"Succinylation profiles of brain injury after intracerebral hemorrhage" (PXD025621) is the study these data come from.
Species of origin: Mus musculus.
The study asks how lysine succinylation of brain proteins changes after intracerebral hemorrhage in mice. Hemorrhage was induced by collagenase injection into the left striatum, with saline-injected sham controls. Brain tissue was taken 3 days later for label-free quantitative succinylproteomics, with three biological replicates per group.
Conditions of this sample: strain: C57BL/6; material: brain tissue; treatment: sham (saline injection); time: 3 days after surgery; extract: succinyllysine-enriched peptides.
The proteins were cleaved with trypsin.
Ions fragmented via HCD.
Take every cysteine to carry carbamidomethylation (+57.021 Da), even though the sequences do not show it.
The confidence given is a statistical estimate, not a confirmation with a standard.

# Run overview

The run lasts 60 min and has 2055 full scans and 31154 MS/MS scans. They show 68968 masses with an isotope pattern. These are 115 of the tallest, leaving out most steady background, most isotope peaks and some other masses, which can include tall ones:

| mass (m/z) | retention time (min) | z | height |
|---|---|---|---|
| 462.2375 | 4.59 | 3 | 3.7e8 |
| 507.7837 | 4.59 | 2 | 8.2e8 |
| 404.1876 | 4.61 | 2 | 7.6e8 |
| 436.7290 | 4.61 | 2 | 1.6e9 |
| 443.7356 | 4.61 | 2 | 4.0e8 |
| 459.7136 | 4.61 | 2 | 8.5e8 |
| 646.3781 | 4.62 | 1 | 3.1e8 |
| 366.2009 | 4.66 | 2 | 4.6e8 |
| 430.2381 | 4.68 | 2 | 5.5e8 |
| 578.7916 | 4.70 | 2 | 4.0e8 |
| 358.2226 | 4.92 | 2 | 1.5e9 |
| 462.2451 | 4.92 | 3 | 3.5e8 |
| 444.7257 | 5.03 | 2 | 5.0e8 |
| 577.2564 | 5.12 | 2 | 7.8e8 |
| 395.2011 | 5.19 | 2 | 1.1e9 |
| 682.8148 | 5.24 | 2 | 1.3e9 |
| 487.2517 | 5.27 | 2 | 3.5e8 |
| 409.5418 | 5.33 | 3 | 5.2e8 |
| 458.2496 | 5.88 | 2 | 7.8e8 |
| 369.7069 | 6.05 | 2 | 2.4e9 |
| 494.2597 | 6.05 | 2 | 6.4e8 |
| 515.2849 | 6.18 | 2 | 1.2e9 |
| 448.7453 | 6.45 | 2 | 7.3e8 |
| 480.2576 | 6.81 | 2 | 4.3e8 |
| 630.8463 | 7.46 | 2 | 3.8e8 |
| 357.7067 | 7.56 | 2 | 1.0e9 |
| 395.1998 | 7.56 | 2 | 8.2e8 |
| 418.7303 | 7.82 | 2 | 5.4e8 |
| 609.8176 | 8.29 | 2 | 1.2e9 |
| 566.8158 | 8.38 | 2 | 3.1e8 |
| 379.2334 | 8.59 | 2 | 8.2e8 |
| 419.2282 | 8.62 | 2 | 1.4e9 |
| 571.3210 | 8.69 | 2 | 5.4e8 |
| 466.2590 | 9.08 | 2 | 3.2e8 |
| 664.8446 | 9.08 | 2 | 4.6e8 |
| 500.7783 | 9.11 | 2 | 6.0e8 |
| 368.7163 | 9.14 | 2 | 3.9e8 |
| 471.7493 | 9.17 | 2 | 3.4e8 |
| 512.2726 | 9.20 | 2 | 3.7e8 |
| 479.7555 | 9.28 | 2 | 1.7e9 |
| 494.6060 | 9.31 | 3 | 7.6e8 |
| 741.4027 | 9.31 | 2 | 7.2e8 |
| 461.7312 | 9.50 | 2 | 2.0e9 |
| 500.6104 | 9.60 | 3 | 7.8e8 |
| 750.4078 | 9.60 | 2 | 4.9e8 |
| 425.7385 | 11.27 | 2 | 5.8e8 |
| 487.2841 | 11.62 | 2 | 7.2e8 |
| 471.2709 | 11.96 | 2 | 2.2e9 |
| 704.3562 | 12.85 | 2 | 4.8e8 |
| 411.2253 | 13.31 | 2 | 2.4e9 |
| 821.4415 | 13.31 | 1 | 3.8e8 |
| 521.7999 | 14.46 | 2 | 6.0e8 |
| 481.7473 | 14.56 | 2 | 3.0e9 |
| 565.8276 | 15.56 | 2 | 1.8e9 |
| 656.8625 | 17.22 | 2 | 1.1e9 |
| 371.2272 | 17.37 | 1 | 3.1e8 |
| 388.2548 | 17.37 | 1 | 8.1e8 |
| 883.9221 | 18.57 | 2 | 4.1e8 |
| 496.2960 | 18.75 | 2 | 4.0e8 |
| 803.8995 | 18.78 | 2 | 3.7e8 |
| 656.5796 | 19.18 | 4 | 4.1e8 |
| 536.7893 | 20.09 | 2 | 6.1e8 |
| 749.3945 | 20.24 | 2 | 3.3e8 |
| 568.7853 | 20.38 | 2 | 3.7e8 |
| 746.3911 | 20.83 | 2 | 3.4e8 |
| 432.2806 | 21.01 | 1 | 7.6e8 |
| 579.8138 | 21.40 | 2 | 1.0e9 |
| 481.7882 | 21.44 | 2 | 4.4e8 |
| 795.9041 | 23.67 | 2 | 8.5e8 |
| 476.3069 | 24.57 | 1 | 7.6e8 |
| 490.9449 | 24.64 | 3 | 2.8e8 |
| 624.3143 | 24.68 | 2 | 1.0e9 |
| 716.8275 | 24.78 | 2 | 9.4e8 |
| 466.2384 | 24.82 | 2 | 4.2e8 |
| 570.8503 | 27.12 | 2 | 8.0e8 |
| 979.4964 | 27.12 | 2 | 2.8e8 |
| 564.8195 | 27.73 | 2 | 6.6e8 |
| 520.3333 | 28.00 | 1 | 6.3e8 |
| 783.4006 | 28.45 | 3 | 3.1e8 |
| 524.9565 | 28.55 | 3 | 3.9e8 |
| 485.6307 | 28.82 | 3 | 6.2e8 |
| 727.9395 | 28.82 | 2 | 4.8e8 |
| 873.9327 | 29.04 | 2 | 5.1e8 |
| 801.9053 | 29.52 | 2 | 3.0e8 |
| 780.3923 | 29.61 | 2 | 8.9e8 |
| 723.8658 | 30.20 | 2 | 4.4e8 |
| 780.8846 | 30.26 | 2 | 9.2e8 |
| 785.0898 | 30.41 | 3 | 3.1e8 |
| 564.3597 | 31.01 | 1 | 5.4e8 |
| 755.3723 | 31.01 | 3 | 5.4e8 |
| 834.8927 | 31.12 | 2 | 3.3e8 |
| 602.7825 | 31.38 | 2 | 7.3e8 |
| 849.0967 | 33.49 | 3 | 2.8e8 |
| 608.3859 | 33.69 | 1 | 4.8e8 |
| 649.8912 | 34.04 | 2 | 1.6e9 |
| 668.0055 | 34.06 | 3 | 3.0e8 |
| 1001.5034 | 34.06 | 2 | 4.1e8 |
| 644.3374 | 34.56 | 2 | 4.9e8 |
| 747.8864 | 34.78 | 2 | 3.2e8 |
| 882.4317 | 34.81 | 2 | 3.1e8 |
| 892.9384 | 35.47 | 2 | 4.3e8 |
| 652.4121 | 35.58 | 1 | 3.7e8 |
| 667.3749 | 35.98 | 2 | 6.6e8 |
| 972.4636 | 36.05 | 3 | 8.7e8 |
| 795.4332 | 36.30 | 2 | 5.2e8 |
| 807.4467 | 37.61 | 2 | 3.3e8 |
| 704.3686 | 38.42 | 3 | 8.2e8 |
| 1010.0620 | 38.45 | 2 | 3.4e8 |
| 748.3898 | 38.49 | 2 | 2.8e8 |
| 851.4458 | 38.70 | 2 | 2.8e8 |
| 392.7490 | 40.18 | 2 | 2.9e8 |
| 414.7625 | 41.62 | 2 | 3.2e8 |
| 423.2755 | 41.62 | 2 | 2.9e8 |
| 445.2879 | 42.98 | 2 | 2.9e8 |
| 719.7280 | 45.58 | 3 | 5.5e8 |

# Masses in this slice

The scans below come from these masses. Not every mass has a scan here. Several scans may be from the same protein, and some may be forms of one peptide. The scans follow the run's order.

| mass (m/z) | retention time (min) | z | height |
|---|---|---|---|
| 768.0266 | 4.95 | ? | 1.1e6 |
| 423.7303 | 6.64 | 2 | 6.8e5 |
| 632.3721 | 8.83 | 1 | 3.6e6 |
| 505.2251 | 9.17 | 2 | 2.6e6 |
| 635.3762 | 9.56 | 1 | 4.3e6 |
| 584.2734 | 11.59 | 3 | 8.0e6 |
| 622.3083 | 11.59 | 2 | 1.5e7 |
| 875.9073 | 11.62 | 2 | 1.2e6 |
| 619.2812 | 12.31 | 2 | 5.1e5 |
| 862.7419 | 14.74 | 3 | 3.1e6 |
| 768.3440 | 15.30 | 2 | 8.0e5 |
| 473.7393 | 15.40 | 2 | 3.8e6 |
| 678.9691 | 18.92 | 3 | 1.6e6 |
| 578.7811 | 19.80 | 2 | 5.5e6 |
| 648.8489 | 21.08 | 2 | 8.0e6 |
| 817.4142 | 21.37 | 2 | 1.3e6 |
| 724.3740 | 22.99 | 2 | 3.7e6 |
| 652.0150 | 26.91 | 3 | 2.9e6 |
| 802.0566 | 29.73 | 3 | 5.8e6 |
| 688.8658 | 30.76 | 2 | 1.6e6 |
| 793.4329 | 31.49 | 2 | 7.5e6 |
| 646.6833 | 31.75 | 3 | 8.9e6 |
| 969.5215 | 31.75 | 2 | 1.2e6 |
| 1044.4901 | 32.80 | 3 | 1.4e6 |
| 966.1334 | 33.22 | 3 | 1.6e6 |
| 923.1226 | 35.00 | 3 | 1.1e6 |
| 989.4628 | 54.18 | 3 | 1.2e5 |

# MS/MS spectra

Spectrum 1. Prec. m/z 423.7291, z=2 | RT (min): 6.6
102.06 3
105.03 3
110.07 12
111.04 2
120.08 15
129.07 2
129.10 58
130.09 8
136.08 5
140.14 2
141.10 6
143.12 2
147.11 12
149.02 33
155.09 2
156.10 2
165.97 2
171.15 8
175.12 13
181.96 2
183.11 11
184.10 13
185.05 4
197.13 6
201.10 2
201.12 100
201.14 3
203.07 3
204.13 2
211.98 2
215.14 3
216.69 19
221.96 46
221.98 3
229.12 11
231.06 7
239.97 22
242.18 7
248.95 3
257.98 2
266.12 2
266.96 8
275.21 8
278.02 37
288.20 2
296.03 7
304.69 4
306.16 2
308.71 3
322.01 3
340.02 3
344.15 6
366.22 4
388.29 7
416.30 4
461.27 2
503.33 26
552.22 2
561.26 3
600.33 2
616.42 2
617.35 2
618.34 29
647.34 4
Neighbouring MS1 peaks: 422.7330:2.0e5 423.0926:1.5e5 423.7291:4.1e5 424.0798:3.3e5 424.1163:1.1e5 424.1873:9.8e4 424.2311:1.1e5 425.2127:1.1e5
Peaks accounted for:
ion	m/z
a2	201.12
y1-H2O	129.10
y5	618.34
y4	503.33
y1	147.11
b2	229.12
y1-NH3	130.09
y2	275.21
y3	388.29
b3	344.15
y6++	366.22
y5-H2O	600.33
Assignment: DLDDLKK, 90%
Source protein: Sodium/potassium-transporting ATPase subunit alpha-3 (Atp1a3, Q6PIC6) (or a close relative)

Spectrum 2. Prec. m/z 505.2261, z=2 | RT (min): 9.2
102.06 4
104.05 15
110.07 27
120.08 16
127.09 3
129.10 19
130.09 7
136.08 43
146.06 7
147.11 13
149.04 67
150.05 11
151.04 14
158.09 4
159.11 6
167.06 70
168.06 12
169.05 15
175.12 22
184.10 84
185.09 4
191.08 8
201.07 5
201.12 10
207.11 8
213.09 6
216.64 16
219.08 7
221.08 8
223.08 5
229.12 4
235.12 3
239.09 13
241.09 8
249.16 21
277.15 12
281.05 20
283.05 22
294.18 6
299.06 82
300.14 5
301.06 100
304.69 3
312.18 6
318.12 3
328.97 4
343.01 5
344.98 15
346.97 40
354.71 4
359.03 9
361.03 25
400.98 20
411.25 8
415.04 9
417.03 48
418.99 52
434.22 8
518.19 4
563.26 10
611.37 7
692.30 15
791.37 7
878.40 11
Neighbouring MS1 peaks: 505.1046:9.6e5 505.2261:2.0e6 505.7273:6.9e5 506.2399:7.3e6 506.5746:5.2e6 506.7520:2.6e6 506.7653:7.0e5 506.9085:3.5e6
Peaks accounted for:
ion	m/z
y1	175.12
y5	692.30
immonium M	104.05
y7	878.40
y4	563.26
a2	191.08
y3	434.22
y6	791.37
b2	219.08
b2-H2O	201.07
b3-H2O	300.14
immonium E	102.06
y1-NH3	158.09
y2-NH3	318.12
Assignment: MSVEEVCR, 90%
Source protein: Sodium/potassium-transporting ATPase subunit alpha-3 (Atp1a3, Q6PIC6)

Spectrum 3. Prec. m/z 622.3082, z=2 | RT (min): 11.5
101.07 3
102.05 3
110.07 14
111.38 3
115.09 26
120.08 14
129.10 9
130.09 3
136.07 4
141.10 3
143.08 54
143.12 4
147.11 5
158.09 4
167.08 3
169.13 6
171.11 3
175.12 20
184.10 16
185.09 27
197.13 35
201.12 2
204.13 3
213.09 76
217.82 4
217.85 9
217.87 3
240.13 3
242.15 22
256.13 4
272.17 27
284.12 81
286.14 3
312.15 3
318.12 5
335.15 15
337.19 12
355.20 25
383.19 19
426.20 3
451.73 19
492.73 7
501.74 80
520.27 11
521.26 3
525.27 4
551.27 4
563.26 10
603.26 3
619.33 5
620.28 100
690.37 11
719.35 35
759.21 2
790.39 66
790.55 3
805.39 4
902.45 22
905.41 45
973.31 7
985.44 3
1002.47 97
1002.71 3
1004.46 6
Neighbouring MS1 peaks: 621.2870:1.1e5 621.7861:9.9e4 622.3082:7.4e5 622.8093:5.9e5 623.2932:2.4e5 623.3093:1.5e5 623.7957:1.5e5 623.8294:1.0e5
Peaks accounted for:
ion	m/z
y4	620.28
y8	1002.47
internal PDA	284.12
y8++	501.74
internal PD	213.09
y6	790.39
b2	143.08
y7	905.41
internal VP	197.13
y5	719.35
internal PD-CO	185.09
a2	115.09
b3	242.15
y1	175.12
internal AVPD	383.19
y2	335.15
y3	563.26
y8-H2O++	492.73
internal VP-CO	169.13
y2-NH3	318.12
internal AV-CO	143.12
y9++	551.27
b6	525.27
y1-NH3	158.09
y4-NH3	603.26
internal VPD	312.15
y8-NH3	985.44
internal AV	171.11
Assignment: AAVPDAVGK[Succinyl]CR, 99%
Source protein: Sodium/potassium-transporting ATPase subunit alpha-3 (Atp1a3, Q6PIC6) (or a close relative)

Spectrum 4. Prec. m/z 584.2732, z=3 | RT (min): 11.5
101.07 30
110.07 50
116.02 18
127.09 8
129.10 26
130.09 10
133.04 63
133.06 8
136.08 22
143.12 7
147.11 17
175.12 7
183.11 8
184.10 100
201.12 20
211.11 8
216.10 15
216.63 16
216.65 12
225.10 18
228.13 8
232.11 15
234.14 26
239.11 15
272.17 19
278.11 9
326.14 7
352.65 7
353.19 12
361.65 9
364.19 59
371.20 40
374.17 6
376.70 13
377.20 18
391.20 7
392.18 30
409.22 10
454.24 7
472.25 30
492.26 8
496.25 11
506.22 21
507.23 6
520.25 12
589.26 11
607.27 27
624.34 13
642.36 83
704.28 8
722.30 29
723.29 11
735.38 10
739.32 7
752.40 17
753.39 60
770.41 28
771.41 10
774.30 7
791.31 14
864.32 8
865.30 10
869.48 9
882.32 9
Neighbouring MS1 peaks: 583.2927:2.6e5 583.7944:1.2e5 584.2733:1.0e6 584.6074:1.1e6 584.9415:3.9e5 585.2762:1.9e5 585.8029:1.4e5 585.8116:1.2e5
Peaks accounted for:
ion	m/z
y6	642.36
immonium C(cam)	133.04
y7-NH3	753.39
a2	364.19
immonium H	110.07
y3	371.20
y4	472.25
b2	392.18
immonium Q	101.07
b5	722.30
y7	770.41
b4	607.27
y1-H2O	129.10
y2	234.14
immonium Y	136.08
b3	506.22
a1	201.12
y7-NH3++	377.20
internal HS	225.10
y1	147.11
y7-H2O	752.40
internal NT	216.10
internal TH	239.11
y6-H2O	624.34
y7-H2O++	376.70
y3-H2O	353.19
b4-H2O	589.26
b6-NH3	865.30
internal GLTH	409.22
y1-NH3	130.09
y8	869.48
b6	882.32
b5++	361.65
internal YN	278.11
b6-H2O	864.32
internal VQ	228.13
b5-H2O	704.28
internal THS	326.14
b5-H2O++	352.65
y4-H2O	454.24
b2-H2O	374.17
Assignment: K[Succinyl]YNTDCVQGLTHSK, 99%
Source protein: Sodium/potassium-transporting ATPase subunit alpha-3 (Atp1a3, Q6PIC6)

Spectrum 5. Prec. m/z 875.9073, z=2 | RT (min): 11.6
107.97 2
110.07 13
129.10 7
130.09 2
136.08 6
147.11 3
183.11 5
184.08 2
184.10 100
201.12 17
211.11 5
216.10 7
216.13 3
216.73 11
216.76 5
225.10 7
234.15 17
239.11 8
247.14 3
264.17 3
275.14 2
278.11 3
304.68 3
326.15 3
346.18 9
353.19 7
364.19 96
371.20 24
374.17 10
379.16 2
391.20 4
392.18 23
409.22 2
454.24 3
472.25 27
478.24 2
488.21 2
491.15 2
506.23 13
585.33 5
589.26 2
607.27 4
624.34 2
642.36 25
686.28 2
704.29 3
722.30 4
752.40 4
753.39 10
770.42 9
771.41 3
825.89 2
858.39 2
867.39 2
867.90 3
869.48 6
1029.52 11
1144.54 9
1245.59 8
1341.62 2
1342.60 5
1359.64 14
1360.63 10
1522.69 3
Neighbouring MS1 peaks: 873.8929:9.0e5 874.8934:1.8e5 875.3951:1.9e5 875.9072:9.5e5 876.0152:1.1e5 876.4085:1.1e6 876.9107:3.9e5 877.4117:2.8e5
The same neutral mass as scan 4, in a different charge state and at about the same time. Shared peaks include scan 4's b5, y1, y2, y3, y4, y6, y7 and y8.
Peaks accounted for:
ion	m/z
a2	364.19
y4	472.25
y6	642.36
y3	371.20
b2	392.18
a1	201.12
y2	234.15
y12	1359.64
immonium H	110.07
b3	506.23
y9	1029.52
b2-H2O	374.17
y7-NH3	753.39
y10	1144.54
y7	770.42
y11	1245.59
internal TH	239.11
y1-H2O	129.10
internal HS	225.10
internal NT	216.10
y3-H2O	353.19
immonium Y	136.08
y8	869.48
y12-NH3	1342.60
y5	585.33
b5	722.30
b4	607.27
y7-H2O	752.40
internal THS	326.15
p-NH3++ isotope	867.90
y2-H2O	216.13
y4-H2O	454.24
y1	147.11
y13	1522.69
internal YN	278.11
b5-H2O	704.29
p-NH3++	867.39
b3-H2O	488.21
y12-H2O	1341.62
y1-NH3	130.09
internal NTDC	491.15
b4-H2O	589.26
internal YNT	379.16
a3	478.24
Assignment: K[Succinyl]YNTDCVQGLTHSK, 99%
Source protein: Sodium/potassium-transporting ATPase subunit alpha-3 (Atp1a3, Q6PIC6)

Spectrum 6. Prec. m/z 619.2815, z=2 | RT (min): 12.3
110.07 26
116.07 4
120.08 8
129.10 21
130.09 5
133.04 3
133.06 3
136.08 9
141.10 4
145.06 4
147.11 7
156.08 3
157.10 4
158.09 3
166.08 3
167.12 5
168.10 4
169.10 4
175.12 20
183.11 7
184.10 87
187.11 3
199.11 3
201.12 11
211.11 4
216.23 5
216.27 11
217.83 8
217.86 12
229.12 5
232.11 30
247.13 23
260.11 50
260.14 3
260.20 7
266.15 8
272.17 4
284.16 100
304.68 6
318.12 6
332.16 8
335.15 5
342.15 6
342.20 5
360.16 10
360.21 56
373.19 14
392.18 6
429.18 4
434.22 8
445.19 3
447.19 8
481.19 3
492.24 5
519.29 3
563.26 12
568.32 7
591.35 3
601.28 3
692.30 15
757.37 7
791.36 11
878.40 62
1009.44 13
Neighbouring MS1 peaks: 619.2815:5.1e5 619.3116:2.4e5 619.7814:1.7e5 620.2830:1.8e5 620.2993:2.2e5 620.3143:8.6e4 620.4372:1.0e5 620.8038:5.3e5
Compared with scan 2, the neutral mass is about 228.11 Da heavier. Shared peaks include that scan's y1, y3, y4, y5, y6 and y7. Shifted by that mass: scan 2's b2 to 447.19 (b3 here).
Peaks accounted for:
ion	m/z
y7	878.40
y1	175.12
y5	692.30
y8	1009.44
y4	563.26
y6	791.36
a1	201.12
b2	360.16
y3	434.22
b3	447.19
a2	332.16
b2-H2O	342.15
y2-NH3	318.12
y2	335.15
b3-H2O	429.18
internal SVEE	445.19
immonium C(cam)	133.04
y1-NH3	158.09
Assignment: K[Succinyl]MSVEEVCR, 90%
Source protein: Sodium/potassium-transporting ATPase subunit alpha-3 (Atp1a3, Q6PIC6)

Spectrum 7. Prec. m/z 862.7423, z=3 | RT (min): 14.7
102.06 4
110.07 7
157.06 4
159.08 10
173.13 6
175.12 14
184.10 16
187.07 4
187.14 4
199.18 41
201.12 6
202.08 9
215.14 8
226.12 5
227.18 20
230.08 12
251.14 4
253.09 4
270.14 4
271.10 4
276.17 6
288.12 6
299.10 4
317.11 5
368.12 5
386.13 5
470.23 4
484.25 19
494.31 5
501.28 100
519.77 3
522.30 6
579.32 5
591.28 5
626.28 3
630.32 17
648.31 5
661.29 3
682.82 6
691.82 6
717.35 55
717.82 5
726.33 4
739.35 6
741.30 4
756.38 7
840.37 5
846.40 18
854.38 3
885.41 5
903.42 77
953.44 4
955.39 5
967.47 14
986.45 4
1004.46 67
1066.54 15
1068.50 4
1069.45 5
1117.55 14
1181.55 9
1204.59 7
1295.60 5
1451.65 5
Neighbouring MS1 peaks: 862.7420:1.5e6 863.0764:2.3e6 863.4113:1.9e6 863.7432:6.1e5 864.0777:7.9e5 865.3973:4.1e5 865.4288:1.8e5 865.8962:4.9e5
Peaks accounted for:
ion	m/z
y4	501.28
y8	903.42
y9	1004.46
y6	717.35
a2	199.18
b2	227.18
y4-NH3	484.25
y7	846.40
y5	630.32
b9	1066.54
y1	175.12
b8	967.47
y10	1117.55
internal DN	230.08
internal SA	159.08
b10	1181.55
internal NS	202.08
internal LT	215.14
y11	1204.59
immonium H	110.07
b12++	691.82
internal TGE	288.12
internal IS	201.12
y2	276.17
b5	522.30
internal IS-CO	173.13
b7	739.35
b12-H2O++	682.82
internal PQ	226.12
y8-H2O	885.41
b11++	648.31
internal DNS	317.11
b11	1295.60
b6	579.32
b13-H2O	1451.65
b10++	591.28
a5	494.31
b13-H2O++	726.33
y9-H2O	986.45
internal DNS-H2O	299.10
internal LT-CO	187.14
internal GE	187.07
immonium E	102.06
y4++	251.14
Assignment: IISAHGCK[Succinyl]VDNSSLTGESEPQTR, 99%
Source protein: Sodium/potassium-transporting ATPase subunit alpha-3 (Atp1a3, Q6PIC6)

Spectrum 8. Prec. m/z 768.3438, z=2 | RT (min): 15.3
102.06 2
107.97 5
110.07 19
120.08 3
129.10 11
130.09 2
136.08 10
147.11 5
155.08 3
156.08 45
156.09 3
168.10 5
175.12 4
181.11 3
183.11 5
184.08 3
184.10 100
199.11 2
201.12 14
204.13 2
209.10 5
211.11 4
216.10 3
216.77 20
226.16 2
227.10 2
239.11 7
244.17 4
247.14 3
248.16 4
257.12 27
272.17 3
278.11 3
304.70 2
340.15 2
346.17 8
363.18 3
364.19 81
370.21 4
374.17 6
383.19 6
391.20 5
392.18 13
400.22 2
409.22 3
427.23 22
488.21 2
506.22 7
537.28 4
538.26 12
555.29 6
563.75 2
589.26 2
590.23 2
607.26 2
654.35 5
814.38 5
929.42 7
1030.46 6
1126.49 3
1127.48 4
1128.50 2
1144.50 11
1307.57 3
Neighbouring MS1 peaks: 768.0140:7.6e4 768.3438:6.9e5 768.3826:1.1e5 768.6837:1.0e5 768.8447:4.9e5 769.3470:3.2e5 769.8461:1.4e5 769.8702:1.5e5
Relative to scan 4, this peptide measures about 215.12 Da lighter. Recurring here: that scan's b2, b3 and b4. Shifted by that mass: that scan's y3 to 156.08 (y1 here), y4 to 257.12 (y2 here), y6 to 427.23 (y4 here), y7 to 555.29 (y5 here), y8 to 654.35 (y6 here).
Peaks accounted for:
ion	m/z
a2	364.19
y1	156.08
y2	257.12
y4	427.23
immonium H	110.07
a1	201.12
b2	392.18
y5-NH3	538.26
y10	1144.50
immonium Y	136.08
y2-H2O	239.11
b3	506.22
y8	929.42
y5	555.29
b2-H2O	374.17
y9	1030.46
y7	814.38
y6	654.35
y5-H2O	537.28
y3	370.21
y10-NH3	1127.48
internal NT	216.10
y10-H2O	1126.49
y11	1307.57
y4-H2O	409.22
internal YN	278.11
b4-H2O	589.26
internal QGLT	400.22
b4	607.26
y10-H2O++	563.75
b3-H2O	488.21
Assignment: K[Succinyl]YNTDCVQGLTH, 90%
Source protein: Sodium/potassium-transporting ATPase subunit alpha-3 (Atp1a3, Q6PIC6)

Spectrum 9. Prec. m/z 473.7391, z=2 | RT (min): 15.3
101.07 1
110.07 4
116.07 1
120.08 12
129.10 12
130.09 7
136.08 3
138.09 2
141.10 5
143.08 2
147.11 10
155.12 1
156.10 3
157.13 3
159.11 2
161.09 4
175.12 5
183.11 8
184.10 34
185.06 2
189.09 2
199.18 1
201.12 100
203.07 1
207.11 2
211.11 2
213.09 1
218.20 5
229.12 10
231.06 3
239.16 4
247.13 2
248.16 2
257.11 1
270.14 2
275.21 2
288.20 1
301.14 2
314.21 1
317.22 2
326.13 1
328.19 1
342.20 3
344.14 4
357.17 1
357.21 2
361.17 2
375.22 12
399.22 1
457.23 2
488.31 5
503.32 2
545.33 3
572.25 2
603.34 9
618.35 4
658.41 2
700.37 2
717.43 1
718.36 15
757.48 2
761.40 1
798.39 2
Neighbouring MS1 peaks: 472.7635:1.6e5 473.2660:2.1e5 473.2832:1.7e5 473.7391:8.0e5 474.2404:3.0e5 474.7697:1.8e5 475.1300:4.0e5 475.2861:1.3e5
Compared with scan 1, the neutral mass is about 100.02 Da heavier. Shared peaks include scan 1's b2, b3 and y1. Moved by the same mass: that scan's y2 to 375.22, y3 to 488.31, y4 to 603.34, y5 to 718.36.
Peaks accounted for:
ion	m/z
a2	201.12
y5	718.36
y1-H2O	129.10
y2	375.22
b2	229.12
y1	147.11
y4	603.34
y1-NH3	130.09
y3	488.31
b3	344.14
internal LK[Succinyl]	342.20
internal DD	231.06
y2-H2O	357.21
b5	572.25
b2-H2O	211.11
internal DLK[Succinyl]	457.23
b3-H2O	326.13
internal LK[Succinyl]-CO	314.21
internal DD-CO	203.07
Assignment: DLDDLK[Succinyl]K, 80%
Source protein: Sodium/potassium-transporting ATPase subunit alpha-3 (Atp1a3, Q6PIC6) (or a close relative), if the peptide is right

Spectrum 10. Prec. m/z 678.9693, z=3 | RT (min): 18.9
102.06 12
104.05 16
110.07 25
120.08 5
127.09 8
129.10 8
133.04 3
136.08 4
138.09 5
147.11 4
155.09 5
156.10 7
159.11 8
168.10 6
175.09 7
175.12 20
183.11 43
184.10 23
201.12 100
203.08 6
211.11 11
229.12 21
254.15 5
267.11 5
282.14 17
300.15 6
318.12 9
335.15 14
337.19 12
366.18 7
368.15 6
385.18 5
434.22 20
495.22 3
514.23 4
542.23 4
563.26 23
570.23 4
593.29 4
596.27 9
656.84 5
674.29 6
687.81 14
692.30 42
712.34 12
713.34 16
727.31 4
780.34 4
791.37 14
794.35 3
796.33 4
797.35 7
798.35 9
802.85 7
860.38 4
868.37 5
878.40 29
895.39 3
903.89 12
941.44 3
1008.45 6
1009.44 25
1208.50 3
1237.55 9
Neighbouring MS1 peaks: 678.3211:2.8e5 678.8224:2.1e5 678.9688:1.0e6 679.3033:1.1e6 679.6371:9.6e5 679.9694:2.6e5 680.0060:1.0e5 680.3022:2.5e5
Compared with scan 6, the neutral mass is about 797.34 Da heavier. Shared peaks include scan 6's y1, y2, y3, y4, y5, y6, y7 and y8.
Peaks accounted for:
ion	m/z
a2	201.12
y5	692.30
y7	878.40
immonium H	110.07
y8	1009.44
y4	563.26
b2	229.12
y1	175.12
y3	434.22
b3-H2O	282.14
immonium M	104.05
y6	791.37
y10++	687.81
y2	335.15
y14++	903.89
a1	102.06
b2-H2O	211.11
b7	798.35
internal TEHK[Succinyl]	596.27
y2-NH3	318.12
y9	1237.55
y12++	802.85
internal AM-CO	175.09
internal HK[Succinyl]	366.18
internal TEH	368.15
y5-H2O	674.29
b3	300.15
internal AM	203.08
y13++	868.37
internal EH	267.11
b5-H2O	514.23
y12-NH3++	794.35
y14-NH3++	895.39
internal EHK[Succinyl]	495.22
immonium C(cam)	133.04
Assignment: EVAMTEHK[Succinyl]MSVEEVCR, 99%
Source protein: Sodium/potassium-transporting ATPase subunit alpha-3 (Atp1a3, Q6PIC6)

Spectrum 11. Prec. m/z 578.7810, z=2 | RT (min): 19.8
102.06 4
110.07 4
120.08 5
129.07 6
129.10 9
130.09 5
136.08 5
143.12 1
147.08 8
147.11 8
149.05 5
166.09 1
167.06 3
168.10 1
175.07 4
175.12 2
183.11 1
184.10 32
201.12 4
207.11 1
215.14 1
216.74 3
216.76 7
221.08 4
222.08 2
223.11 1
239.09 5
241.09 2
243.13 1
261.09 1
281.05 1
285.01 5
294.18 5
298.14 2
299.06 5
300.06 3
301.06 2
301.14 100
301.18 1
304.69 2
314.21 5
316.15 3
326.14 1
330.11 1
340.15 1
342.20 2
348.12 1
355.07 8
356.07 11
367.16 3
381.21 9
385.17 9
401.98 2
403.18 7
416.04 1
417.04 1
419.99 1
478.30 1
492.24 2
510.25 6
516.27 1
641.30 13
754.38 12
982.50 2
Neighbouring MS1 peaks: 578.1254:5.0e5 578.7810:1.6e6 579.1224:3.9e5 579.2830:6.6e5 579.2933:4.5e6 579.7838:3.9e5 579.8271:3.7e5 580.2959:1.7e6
Peaks accounted for:
ion	m/z
y5	641.30
y6	754.38
y3	381.21
y1-H2O	129.10
b3-H2O	385.17
y1	147.11
a2	147.08
b3	403.18
y4	510.25
y1-NH3	130.09
immonium F	120.08
y2	294.18
b2	175.07
immonium E	102.06
y7	982.50
y4-H2O	492.24
internal MES	348.12
internal MES-H2O	330.11
Assignment: SSK[Succinyl]IMESFK, 99%
Source protein: Sodium/potassium-transporting ATPase subunit alpha-3 (Atp1a3, Q6PIC6) (or a close relative)

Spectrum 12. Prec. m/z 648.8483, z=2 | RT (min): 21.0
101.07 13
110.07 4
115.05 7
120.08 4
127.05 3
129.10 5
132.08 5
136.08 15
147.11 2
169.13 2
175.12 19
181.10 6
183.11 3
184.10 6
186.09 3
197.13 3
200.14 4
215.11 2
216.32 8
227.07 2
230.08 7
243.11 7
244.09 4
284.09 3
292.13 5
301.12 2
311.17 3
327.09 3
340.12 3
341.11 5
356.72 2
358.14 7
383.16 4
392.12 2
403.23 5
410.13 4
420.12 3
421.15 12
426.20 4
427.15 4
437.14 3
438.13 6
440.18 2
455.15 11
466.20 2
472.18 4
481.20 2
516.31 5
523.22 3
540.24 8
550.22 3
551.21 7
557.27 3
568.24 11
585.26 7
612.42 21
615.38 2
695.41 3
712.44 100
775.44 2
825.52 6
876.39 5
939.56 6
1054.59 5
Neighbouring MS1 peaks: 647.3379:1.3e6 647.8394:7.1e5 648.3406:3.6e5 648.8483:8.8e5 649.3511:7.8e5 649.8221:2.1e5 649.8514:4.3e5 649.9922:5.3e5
Peaks accounted for:
ion	m/z
y5	712.44
y1	175.12
immonium Q	101.07
b5-NH3	455.15
b6-NH3	568.24
b4	358.14
b2	115.05
b6	585.26
b3	243.11
internal DN	230.08
y7	939.56
y6	825.52
y3	516.31
y8	1054.59
y2	403.23
b4-NH3	341.11
internal QD	244.09
b5	472.18
b4-H2O	340.12
internal GQ	186.09
y5-NH3	695.41
a6	557.27
internal PV	197.13
internal PV-CO	169.13
y4	615.38
internal GQD	301.12
y5++	356.72
a3	215.11
Assignment: GGQDNIPVLK[Succinyl]R, 99%
Source protein: Sodium/potassium-transporting ATPase subunit alpha-3 (Atp1a3, Q6PIC6)

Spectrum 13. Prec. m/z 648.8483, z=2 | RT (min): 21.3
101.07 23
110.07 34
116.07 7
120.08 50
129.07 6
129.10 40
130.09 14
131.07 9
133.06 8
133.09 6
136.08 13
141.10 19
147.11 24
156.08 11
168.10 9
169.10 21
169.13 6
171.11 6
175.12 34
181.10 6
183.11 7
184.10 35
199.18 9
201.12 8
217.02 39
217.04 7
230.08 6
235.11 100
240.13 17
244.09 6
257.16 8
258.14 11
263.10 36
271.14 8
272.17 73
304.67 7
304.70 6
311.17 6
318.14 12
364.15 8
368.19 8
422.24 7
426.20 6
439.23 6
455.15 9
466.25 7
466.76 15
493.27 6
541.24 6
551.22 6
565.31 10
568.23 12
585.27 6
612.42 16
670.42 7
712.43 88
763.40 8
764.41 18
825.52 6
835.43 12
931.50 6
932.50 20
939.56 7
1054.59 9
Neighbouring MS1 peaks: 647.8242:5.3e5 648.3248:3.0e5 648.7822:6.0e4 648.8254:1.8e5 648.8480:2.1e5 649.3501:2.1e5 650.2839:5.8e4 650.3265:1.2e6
Same precursor as scan 12 and at about the same time. The peaks in common include that scan's b6, y1, y5, y6, y7 and y8.
Peaks accounted for:
ion	m/z
y5	712.43
y1	175.12
immonium Q	101.07
b6-NH3	568.23
b5-NH3	455.15
y8	1054.59
y7	939.56
b6	585.27
y6	825.52
Assignment: GGQDNIPVLK[Succinyl]R, 99%
Source protein: Sodium/potassium-transporting ATPase subunit alpha-3 (Atp1a3, Q6PIC6)
Looks chimeric with: DFTPAAQAAFQK (2+, m/z 647.82): y1 147.11, b2 263.10, b3 364.15, y3 422.24, y7 763.40, y9 931.50

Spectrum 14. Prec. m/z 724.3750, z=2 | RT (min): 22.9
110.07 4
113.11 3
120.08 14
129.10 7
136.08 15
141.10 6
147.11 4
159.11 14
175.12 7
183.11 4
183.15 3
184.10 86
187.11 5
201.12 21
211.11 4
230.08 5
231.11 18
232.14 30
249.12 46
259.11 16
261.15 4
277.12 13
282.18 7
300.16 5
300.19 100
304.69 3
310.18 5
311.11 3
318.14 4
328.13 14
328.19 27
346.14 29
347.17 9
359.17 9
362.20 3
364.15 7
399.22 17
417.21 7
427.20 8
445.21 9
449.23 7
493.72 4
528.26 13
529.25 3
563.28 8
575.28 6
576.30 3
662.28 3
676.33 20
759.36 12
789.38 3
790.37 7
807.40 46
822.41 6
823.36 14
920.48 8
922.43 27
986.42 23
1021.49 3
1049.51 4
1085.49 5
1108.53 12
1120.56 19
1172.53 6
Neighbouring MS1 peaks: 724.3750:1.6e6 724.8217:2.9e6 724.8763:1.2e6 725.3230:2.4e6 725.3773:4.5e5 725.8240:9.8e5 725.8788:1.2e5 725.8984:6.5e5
Peaks accounted for:
ion	m/z
a2	300.19
y7	807.40
b2	328.19
a1	201.12
y10	1120.56
b3	399.22
immonium F	120.08
b4	528.26
internal PFN	359.17
y8	920.48
y5	563.28
y4	449.23
y7-NH3	790.37
y1-H2O	129.10
internal VAE	300.16
b2-H2O	310.18
y2	261.15
y9	1049.51
y1	147.11
y7-H2O	789.38
y3	362.20
Assignment: K[Succinyl]VAEIPFNSTNK, 99%
Source protein: Sodium/potassium-transporting ATPase subunit alpha-3 (Atp1a3, Q6PIC6) (or a close relative)

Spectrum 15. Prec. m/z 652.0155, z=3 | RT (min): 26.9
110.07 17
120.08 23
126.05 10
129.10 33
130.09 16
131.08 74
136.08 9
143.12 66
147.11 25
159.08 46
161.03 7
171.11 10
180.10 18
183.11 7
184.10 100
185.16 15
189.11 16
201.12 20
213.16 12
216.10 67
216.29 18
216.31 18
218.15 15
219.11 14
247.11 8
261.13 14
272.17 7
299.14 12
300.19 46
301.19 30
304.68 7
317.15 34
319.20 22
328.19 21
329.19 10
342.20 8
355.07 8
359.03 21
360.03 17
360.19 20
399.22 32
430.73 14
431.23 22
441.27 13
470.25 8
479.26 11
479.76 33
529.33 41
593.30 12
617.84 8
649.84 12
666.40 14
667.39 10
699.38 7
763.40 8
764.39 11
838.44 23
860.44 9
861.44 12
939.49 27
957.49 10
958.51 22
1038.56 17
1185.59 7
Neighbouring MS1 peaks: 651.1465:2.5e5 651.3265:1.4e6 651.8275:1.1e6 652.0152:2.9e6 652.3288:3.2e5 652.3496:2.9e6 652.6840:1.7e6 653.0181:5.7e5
Peaks accounted for:
ion	m/z
a2	131.08
b3	216.10
internal GI-CO	143.12
internal K[Succinyl]V-CO	300.19
b2	159.08
y5	529.33
y1-H2O	129.10
internal GIK[Succinyl]	399.22
y3-H2O	301.19
y9	939.49
y1	147.11
y8	838.44
y3	319.20
internal K[Succinyl]V	328.19
y2-NH3	201.12
internal VIM[Oxidation]	360.19
y10	1038.56
immonium H	110.07
y1-NH3	130.09
internal VI-CO	185.16
y2	218.15
internal M[Oxidation]V-CO	219.11
internal IM[Oxidation]	261.13
y6	666.40
internal IK[Succinyl]V	441.27
y11++	593.30
internal VI	213.16
y12++	649.84
y7-NH3	764.39
b4	329.19
internal GI	171.11
b16-NH3++	860.44
internal M[Oxidation]V	247.11
internal IK[Succinyl]	342.20
y7-H2O	763.40
y12-CH4SO++	617.84
y9++	470.25
y13++	699.38
y11	1185.59
Assignment: SAGIK[Succinyl]VIM[Oxidation]VTGDHPITAK, 99%
Source protein: Sodium/potassium-transporting ATPase subunit alpha-3 (Atp1a3, Q6PIC6) (or a close relative)

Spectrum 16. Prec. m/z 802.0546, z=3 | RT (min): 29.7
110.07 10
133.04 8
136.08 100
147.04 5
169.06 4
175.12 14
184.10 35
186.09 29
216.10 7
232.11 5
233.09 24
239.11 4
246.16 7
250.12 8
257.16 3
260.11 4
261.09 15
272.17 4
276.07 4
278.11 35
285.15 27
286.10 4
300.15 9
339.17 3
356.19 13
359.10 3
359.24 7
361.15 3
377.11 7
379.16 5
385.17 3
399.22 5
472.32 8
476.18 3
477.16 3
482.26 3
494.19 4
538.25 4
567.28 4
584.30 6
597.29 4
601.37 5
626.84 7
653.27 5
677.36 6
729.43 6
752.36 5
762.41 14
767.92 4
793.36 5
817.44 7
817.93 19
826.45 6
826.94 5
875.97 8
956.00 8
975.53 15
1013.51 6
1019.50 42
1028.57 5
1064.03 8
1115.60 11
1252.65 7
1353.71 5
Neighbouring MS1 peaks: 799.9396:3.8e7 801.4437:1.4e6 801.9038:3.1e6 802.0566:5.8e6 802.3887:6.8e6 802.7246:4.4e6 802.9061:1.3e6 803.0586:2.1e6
Peaks accounted for:
ion	m/z
immonium Y	136.08
b2	278.11
internal QG	186.09
internal VQG	285.15
y14-NH3++	817.93
b2-NH3	261.09
y13++	762.41
y1	175.12
y9	1115.60
immonium H	110.07
internal K[Succinyl]A	300.15
y15++	875.97
a2	250.12
y18++	1064.03
immonium C(cam)	133.04
y16++	956.00
y4	472.32
y3	359.24
internal NT	216.10
y10++	626.84
y10	1252.65
y2	246.16
y14-H2O++	817.44
internal TDC	377.11
y17++	1013.51
y11++	677.36
y6	729.43
y11	1353.71
b3	379.16
y5	601.37
y8	1028.57
internal DC	276.07
b2-H2O	260.11
b4	494.19
internal TH	239.11
internal TDC-H2O	359.10
b3-H2O	361.15
b4-NH3	477.16
b4-H2O	476.18
Assignment: YNTDCVQGLTHSK[Succinyl]AQEILAR, 99%
Source protein: Sodium/potassium-transporting ATPase subunit alpha-3 (Atp1a3, Q6PIC6)

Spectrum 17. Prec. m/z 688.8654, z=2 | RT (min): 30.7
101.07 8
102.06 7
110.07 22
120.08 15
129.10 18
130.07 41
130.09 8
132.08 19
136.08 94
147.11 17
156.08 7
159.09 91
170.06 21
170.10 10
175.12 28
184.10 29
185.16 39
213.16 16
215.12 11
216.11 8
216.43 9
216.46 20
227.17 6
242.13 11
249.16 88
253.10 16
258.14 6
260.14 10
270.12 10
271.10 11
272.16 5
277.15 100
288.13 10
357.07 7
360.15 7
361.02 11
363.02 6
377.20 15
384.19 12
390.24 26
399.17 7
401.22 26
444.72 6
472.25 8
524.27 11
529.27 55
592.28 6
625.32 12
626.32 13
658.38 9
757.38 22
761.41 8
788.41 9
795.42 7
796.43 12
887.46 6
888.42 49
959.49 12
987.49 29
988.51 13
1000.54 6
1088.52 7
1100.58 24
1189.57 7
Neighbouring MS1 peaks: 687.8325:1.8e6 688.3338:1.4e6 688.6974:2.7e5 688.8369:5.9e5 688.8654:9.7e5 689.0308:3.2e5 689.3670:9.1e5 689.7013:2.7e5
Peaks accounted for:
ion	m/z
b2	277.15
immonium Y	136.08
a2	249.16
y5	529.27
y7	888.42
internal LV-CO	185.16
y8	987.49
y1	175.12
y3	401.22
b3	390.24
y9	1100.58
y6	757.38
internal LV	213.16
y3-NH3	384.19
b8-NH3	959.49
y4	472.25
immonium E	102.06
b7-H2O	887.46
internal LL	227.17
y7++	444.72
Assignment: YLLVMK[Succinyl]GAPER, 99%
Source protein: Sodium/potassium-transporting ATPase subunit alpha-3 (Atp1a3, Q6PIC6)

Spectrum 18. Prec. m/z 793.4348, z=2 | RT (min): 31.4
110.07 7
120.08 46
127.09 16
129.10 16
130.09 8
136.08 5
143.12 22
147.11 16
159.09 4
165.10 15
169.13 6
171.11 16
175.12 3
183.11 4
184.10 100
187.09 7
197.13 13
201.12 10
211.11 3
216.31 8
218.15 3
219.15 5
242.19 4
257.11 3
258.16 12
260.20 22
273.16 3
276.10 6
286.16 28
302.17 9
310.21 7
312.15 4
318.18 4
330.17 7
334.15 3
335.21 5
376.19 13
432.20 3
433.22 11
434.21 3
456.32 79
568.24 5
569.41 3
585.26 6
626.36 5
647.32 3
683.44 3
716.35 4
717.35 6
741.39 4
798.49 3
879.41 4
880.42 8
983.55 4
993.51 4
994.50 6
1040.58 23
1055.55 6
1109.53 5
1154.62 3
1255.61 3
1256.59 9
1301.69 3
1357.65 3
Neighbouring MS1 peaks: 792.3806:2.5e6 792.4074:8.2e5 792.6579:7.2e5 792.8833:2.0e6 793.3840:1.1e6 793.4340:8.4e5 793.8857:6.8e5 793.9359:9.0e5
Peaks accounted for:
ion	m/z
y4	456.32
immonium F	120.08
y10	1040.58
a2	143.12
y2	260.20
y1-H2O	129.10
y1	147.11
b2	171.11
y1-NH3	130.09
internal IPV	310.21
y2-H2O	242.19
b3	318.18
y9	983.55
y5	569.41
y6	683.44
Assignment: AVFK[Succinyl]GGQDNIPVLK, 99%
Source protein: Sodium/potassium-transporting ATPase subunit alpha-3 (Atp1a3, Q6PIC6)

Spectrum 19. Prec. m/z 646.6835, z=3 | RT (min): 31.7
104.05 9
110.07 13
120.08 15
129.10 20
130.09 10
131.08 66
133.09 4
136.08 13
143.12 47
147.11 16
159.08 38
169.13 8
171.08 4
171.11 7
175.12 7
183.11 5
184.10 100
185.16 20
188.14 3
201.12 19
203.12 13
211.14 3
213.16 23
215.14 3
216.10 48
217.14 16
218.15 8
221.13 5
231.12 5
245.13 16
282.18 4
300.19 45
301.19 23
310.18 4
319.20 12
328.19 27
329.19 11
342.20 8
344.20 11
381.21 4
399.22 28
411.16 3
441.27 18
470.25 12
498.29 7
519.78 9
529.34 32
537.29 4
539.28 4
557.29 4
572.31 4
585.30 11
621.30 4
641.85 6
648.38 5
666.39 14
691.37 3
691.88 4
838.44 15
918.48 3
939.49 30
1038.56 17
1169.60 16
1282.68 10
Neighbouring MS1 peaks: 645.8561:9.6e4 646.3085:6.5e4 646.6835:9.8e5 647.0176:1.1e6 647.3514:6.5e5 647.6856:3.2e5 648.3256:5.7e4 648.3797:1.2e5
Against scan 15, the neutral mass is about 16.00 Da lighter. Recurring here: that scan's y2, y3, y5, y6, y8, y9, y9++ and y10. Moved by the same mass, divided by the ion's charge: scan 15's y11 to 1169.60, y11++ to 585.30, y12++ to 641.85, y13++ to 691.37.
Peaks accounted for:
ion	m/z
a2	131.08
b3	216.10
internal GI-CO	143.12
internal K[Succinyl]V-CO	300.19
b2	159.08
y5	529.34
y9	939.49
internal GIK[Succinyl]	399.22
internal K[Succinyl]V	328.19
y3-H2O	301.19
internal VI	213.16
internal VI-CO	185.16
y1-H2O	129.10
y2-NH3	201.12
internal IK[Succinyl]V	441.27
y10	1038.56
y1	147.11
y11	1169.60
internal IM-CO	217.14
internal IM	245.13
y8	838.44
y6	666.39
immonium H	110.07
internal MV-CO	203.12
y3	319.20
y9++	470.25
internal VIM	344.20
b4	329.19
y11++	585.30
y1-NH3	130.09
y12	1282.68
immonium M	104.05
y10++	519.78
y2	218.15
internal IK[Succinyl]	342.20
internal GI	171.11
internal GIK[Succinyl]V	498.29
y12++	641.85
internal MV	231.12
y6-H2O	648.38
b5-H2O	539.28
b5	557.29
internal K[Succinyl]VIM	572.31
y13++ isotope	691.88
y13++	691.37
internal PI	211.14
internal TGDH	411.16
internal IT	215.14
Assignment: SAGIK[Succinyl]VIMVTGDHPITAK, 99%
Source protein: Sodium/potassium-transporting ATPase subunit alpha-3 (Atp1a3, Q6PIC6) (or a close relative)

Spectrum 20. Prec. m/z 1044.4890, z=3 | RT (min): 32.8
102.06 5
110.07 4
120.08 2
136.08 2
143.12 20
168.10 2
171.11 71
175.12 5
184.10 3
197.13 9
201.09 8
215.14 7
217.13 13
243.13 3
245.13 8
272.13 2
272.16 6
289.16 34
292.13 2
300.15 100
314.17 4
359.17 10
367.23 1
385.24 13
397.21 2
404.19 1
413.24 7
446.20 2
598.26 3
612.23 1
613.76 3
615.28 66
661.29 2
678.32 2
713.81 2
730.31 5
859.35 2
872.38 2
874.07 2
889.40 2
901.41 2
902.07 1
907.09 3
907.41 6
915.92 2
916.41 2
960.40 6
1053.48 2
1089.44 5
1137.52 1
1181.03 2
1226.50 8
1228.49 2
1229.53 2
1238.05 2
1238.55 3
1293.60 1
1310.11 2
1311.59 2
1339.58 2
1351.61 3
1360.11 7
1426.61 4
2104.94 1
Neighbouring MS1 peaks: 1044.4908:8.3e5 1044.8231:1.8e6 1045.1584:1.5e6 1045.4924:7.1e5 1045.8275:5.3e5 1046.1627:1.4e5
Peaks accounted for:
ion	m/z
b3	300.15
b2	171.11
y5	615.28
y2	289.16
a2	143.12
internal PF-CO	217.13
a4	385.24
internal PFN	359.17
internal PF	245.13
internal AE	201.09
y10	1226.50
internal EI-CO	215.14
y22++	1360.11
b4	413.24
y8	960.40
a3	272.16
y9	1089.44
y1	175.12
y6	730.31
immonium E	102.06
internal AEI	314.17
immonium H	110.07
y12	1426.61
y5-NH3	598.26
y22-NH3++	1351.61
internal EI	243.13
y10++	613.76
y20++ isotope	1238.55
internal PFNS	446.20
y11-H2O++	661.29
y12++	713.81
immonium F	120.08
immonium Y	136.08
y7	859.35
y19++	1181.03
y21++	1311.59
y2-NH3	272.13
y11	1339.58
y20++	1238.05
internal YQ	292.13
y3	404.19
y18++	1137.52
Assignment: VAEIPFNSTNK[Succinyl]YQLSIHETEDPNDNR, 99%
Source protein: Sodium/potassium-transporting ATPase subunit alpha-3 (Atp1a3, Q6PIC6)

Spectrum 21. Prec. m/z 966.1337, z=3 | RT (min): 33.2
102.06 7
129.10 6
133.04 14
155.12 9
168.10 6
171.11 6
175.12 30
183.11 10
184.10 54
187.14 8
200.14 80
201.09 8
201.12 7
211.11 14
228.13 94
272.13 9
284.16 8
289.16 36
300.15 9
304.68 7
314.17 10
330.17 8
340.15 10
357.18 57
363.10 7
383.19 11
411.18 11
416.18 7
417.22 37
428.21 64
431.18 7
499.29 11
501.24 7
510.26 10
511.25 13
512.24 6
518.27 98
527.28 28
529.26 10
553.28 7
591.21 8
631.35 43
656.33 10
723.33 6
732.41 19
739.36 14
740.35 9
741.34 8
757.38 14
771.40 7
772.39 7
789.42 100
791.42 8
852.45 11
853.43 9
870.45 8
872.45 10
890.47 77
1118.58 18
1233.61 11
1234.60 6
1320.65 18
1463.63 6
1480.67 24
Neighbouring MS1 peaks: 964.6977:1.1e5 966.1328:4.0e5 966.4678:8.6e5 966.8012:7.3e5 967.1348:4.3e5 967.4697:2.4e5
Peaks accounted for:
ion	m/z
y7	789.42
y4	518.27
b2	228.13
a2	200.14
y8	890.47
b4	428.21
b3	357.18
y5	631.35
y3	417.22
y2	289.16
y1	175.12
b5	527.28
y12	1480.67
y6	732.41
y9	1118.58
y11	1320.65
b2-NH3	211.11
immonium C(cam)	133.04
b7	757.38
b7-H2O	739.36
b8-H2O	852.45
b4-NH3	411.18
y10	1233.61
b5-NH3	510.26
b3-NH3	340.15
b6	656.33
internal LEA	314.17
b8-NH3	853.43
internal EAV	300.15
internal CSDK[Succinyl]	591.21
internal K[Succinyl]T	330.17
internal EA	201.09
b8	870.45
immonium E	102.06
y7-NH3	772.39
internal CSD	363.10
internal SDK[Succinyl]	431.18
y4-NH3	501.24
internal AV	171.11
y12-NH3	1463.63
Assignment: NLEAVETLGSTSTICSDK[Succinyl]TGTLTQNR, 99%
Source protein: Sodium/potassium-transporting ATPase subunit alpha-3 (Atp1a3, Q6PIC6) (or a close relative)

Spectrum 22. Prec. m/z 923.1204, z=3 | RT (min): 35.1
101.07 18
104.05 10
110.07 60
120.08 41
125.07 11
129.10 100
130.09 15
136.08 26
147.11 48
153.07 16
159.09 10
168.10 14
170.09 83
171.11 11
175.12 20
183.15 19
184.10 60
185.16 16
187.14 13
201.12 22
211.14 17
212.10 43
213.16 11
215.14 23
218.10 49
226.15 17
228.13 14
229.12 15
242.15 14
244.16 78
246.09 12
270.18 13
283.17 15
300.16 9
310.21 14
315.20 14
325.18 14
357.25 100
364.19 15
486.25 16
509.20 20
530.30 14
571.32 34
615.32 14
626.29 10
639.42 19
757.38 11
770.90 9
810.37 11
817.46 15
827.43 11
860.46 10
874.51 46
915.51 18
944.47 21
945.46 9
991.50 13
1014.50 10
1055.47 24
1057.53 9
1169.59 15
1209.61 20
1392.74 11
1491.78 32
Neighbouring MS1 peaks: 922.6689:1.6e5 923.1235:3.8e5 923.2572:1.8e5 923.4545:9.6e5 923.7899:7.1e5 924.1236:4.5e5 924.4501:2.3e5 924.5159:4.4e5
Peaks accounted for:
ion	m/z
y1-H2O	129.10
y1	147.11
y10	1055.47
a1	201.12
y4	509.20
y1-NH3	130.09
y7	810.37
y12-H2O++	626.29
b18-NH3++	1014.50
Assignment: K[Succinyl]NCLVKNLEAVETLGSTSTICSDK, 55%
Source protein: Sodium/potassium-transporting ATPase subunit alpha-3 (Atp1a3, Q6PIC6) (or a close relative), if the peptide is right

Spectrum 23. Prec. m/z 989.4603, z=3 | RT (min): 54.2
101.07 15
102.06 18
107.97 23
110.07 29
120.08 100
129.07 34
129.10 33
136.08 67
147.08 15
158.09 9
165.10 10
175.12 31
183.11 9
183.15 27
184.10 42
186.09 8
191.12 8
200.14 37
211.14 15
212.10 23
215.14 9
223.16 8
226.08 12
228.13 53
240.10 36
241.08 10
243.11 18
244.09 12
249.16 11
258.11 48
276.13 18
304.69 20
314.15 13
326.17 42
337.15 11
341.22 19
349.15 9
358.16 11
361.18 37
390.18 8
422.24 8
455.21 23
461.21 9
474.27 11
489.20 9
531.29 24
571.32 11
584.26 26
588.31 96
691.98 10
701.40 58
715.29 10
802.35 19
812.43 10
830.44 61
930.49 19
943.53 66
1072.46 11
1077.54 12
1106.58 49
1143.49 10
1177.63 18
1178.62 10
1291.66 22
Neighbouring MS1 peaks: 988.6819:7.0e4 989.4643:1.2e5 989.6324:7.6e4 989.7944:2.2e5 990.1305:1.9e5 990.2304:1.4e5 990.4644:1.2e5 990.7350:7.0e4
Peaks accounted for:
ion	m/z
immonium F	120.08
y6	588.31
immonium Y	136.08
y9	943.53
y8	830.44
y7	701.40
internal LGG	228.13
y10	1106.58
b2	258.11
internal PLD	326.17
y3	361.18
b2-H2O	240.10
y1	175.12
internal PL-CO	183.15
internal PLDEE	584.26
y5	531.29
internal PLDE	455.21
y12	1291.66
internal LGGL	341.22
internal QN	243.11
internal FQ	276.13
a1	102.06
y11	1177.63
immonium Q	101.07
internal PL	211.14
internal QNA	314.15
y4	474.27
internal K[Succinyl]E	358.16
b3-H2O	337.15
y8-H2O	812.43
b2-NH3	241.08
internal NAY	349.15
y1-NH3	158.09
internal AFQN	461.21
internal EMK[Succinyl]	489.20
internal FQN	390.18
internal NA	186.09
Assignment: EQPLDEEMK[Succinyl]EAFQNAYLELGGLGER, 99%
Source protein: Sodium/potassium-transporting ATPase subunit alpha-3 (Atp1a3, Q6PIC6)

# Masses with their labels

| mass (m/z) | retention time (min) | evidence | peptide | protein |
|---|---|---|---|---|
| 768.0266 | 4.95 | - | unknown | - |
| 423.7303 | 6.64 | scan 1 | DLDDLKK | Atp1a3 (or a close relative) |
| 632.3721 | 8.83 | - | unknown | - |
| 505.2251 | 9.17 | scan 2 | MSVEEVCR | Atp1a3 |
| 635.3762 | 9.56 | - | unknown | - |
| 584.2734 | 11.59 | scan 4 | K[Succinyl]YNTDCVQGLTHSK | Atp1a3 |
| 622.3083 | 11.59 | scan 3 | AAVPDAVGK[Succinyl]CR | Atp1a3 (or a close relative) |
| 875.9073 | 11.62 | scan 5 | K[Succinyl]YNTDCVQGLTHSK | Atp1a3 |
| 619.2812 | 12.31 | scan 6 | K[Succinyl]MSVEEVCR | Atp1a3 |
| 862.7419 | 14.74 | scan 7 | IISAHGCK[Succinyl]VDNSSLTGESEPQTR | Atp1a3 |
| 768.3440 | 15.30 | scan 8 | K[Succinyl]YNTDCVQGLTH | Atp1a3 |
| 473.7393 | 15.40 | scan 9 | DLDDLK[Succinyl]K (uncertain) | Atp1a3 (or a close relative), if the peptide is right |
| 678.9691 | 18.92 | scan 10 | EVAMTEHK[Succinyl]MSVEEVCR | Atp1a3 |
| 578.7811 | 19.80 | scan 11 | SSK[Succinyl]IMESFK | Atp1a3 (or a close relative) |
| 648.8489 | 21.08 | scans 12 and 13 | GGQDNIPVLK[Succinyl]R | Atp1a3 |
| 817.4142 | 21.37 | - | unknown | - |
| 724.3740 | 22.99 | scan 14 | K[Succinyl]VAEIPFNSTNK | Atp1a3 (or a close relative) |
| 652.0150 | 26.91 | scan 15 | SAGIK[Succinyl]VIM[Oxidation]VTGDHPITAK | Atp1a3 (or a close relative) |
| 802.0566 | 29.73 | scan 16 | YNTDCVQGLTHSK[Succinyl]AQEILAR | Atp1a3 |
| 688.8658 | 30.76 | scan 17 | YLLVMK[Succinyl]GAPER | Atp1a3 |
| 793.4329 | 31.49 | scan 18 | AVFK[Succinyl]GGQDNIPVLK | Atp1a3 |
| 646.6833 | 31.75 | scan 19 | SAGIK[Succinyl]VIMVTGDHPITAK | Atp1a3 (or a close relative) |
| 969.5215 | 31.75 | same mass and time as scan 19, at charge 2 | SAGIK[Succinyl]VIMVTGDHPITAK | Atp1a3 (or a close relative) |
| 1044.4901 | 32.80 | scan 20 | VAEIPFNSTNK[Succinyl]YQLSIHETEDPNDNR | Atp1a3 |
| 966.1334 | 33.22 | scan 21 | NLEAVETLGSTSTICSDK[Succinyl]TGTLTQNR | Atp1a3 (or a close relative) |
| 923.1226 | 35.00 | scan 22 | K[Succinyl]NCLVKNLEAVETLGSTSTICSDK (uncertain) | Atp1a3 (or a close relative), if the peptide is right |
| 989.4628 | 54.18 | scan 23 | EQPLDEEMK[Succinyl]EAFQNAYLELGGLGER | Atp1a3 |

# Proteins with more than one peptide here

- Scans 1, 2, 3, 4, 5, 6, 7, 8, 10, 11, 12, 13, 14, 15, 16, 17, 18, 19, 20, 21 and 23: 18 peptides of Sodium/potassium-transporting ATPase subunit alpha-3 (Atp1a3, Q6PIC6). These scans cover residues 21-64, 144-152, 195-217, 350-375, 421-435, 466-503, 517-541 and 587-615 of its 1013 residues. 6 of the peptides could also come from a close relative. Scans 9 and 22 may belong here too.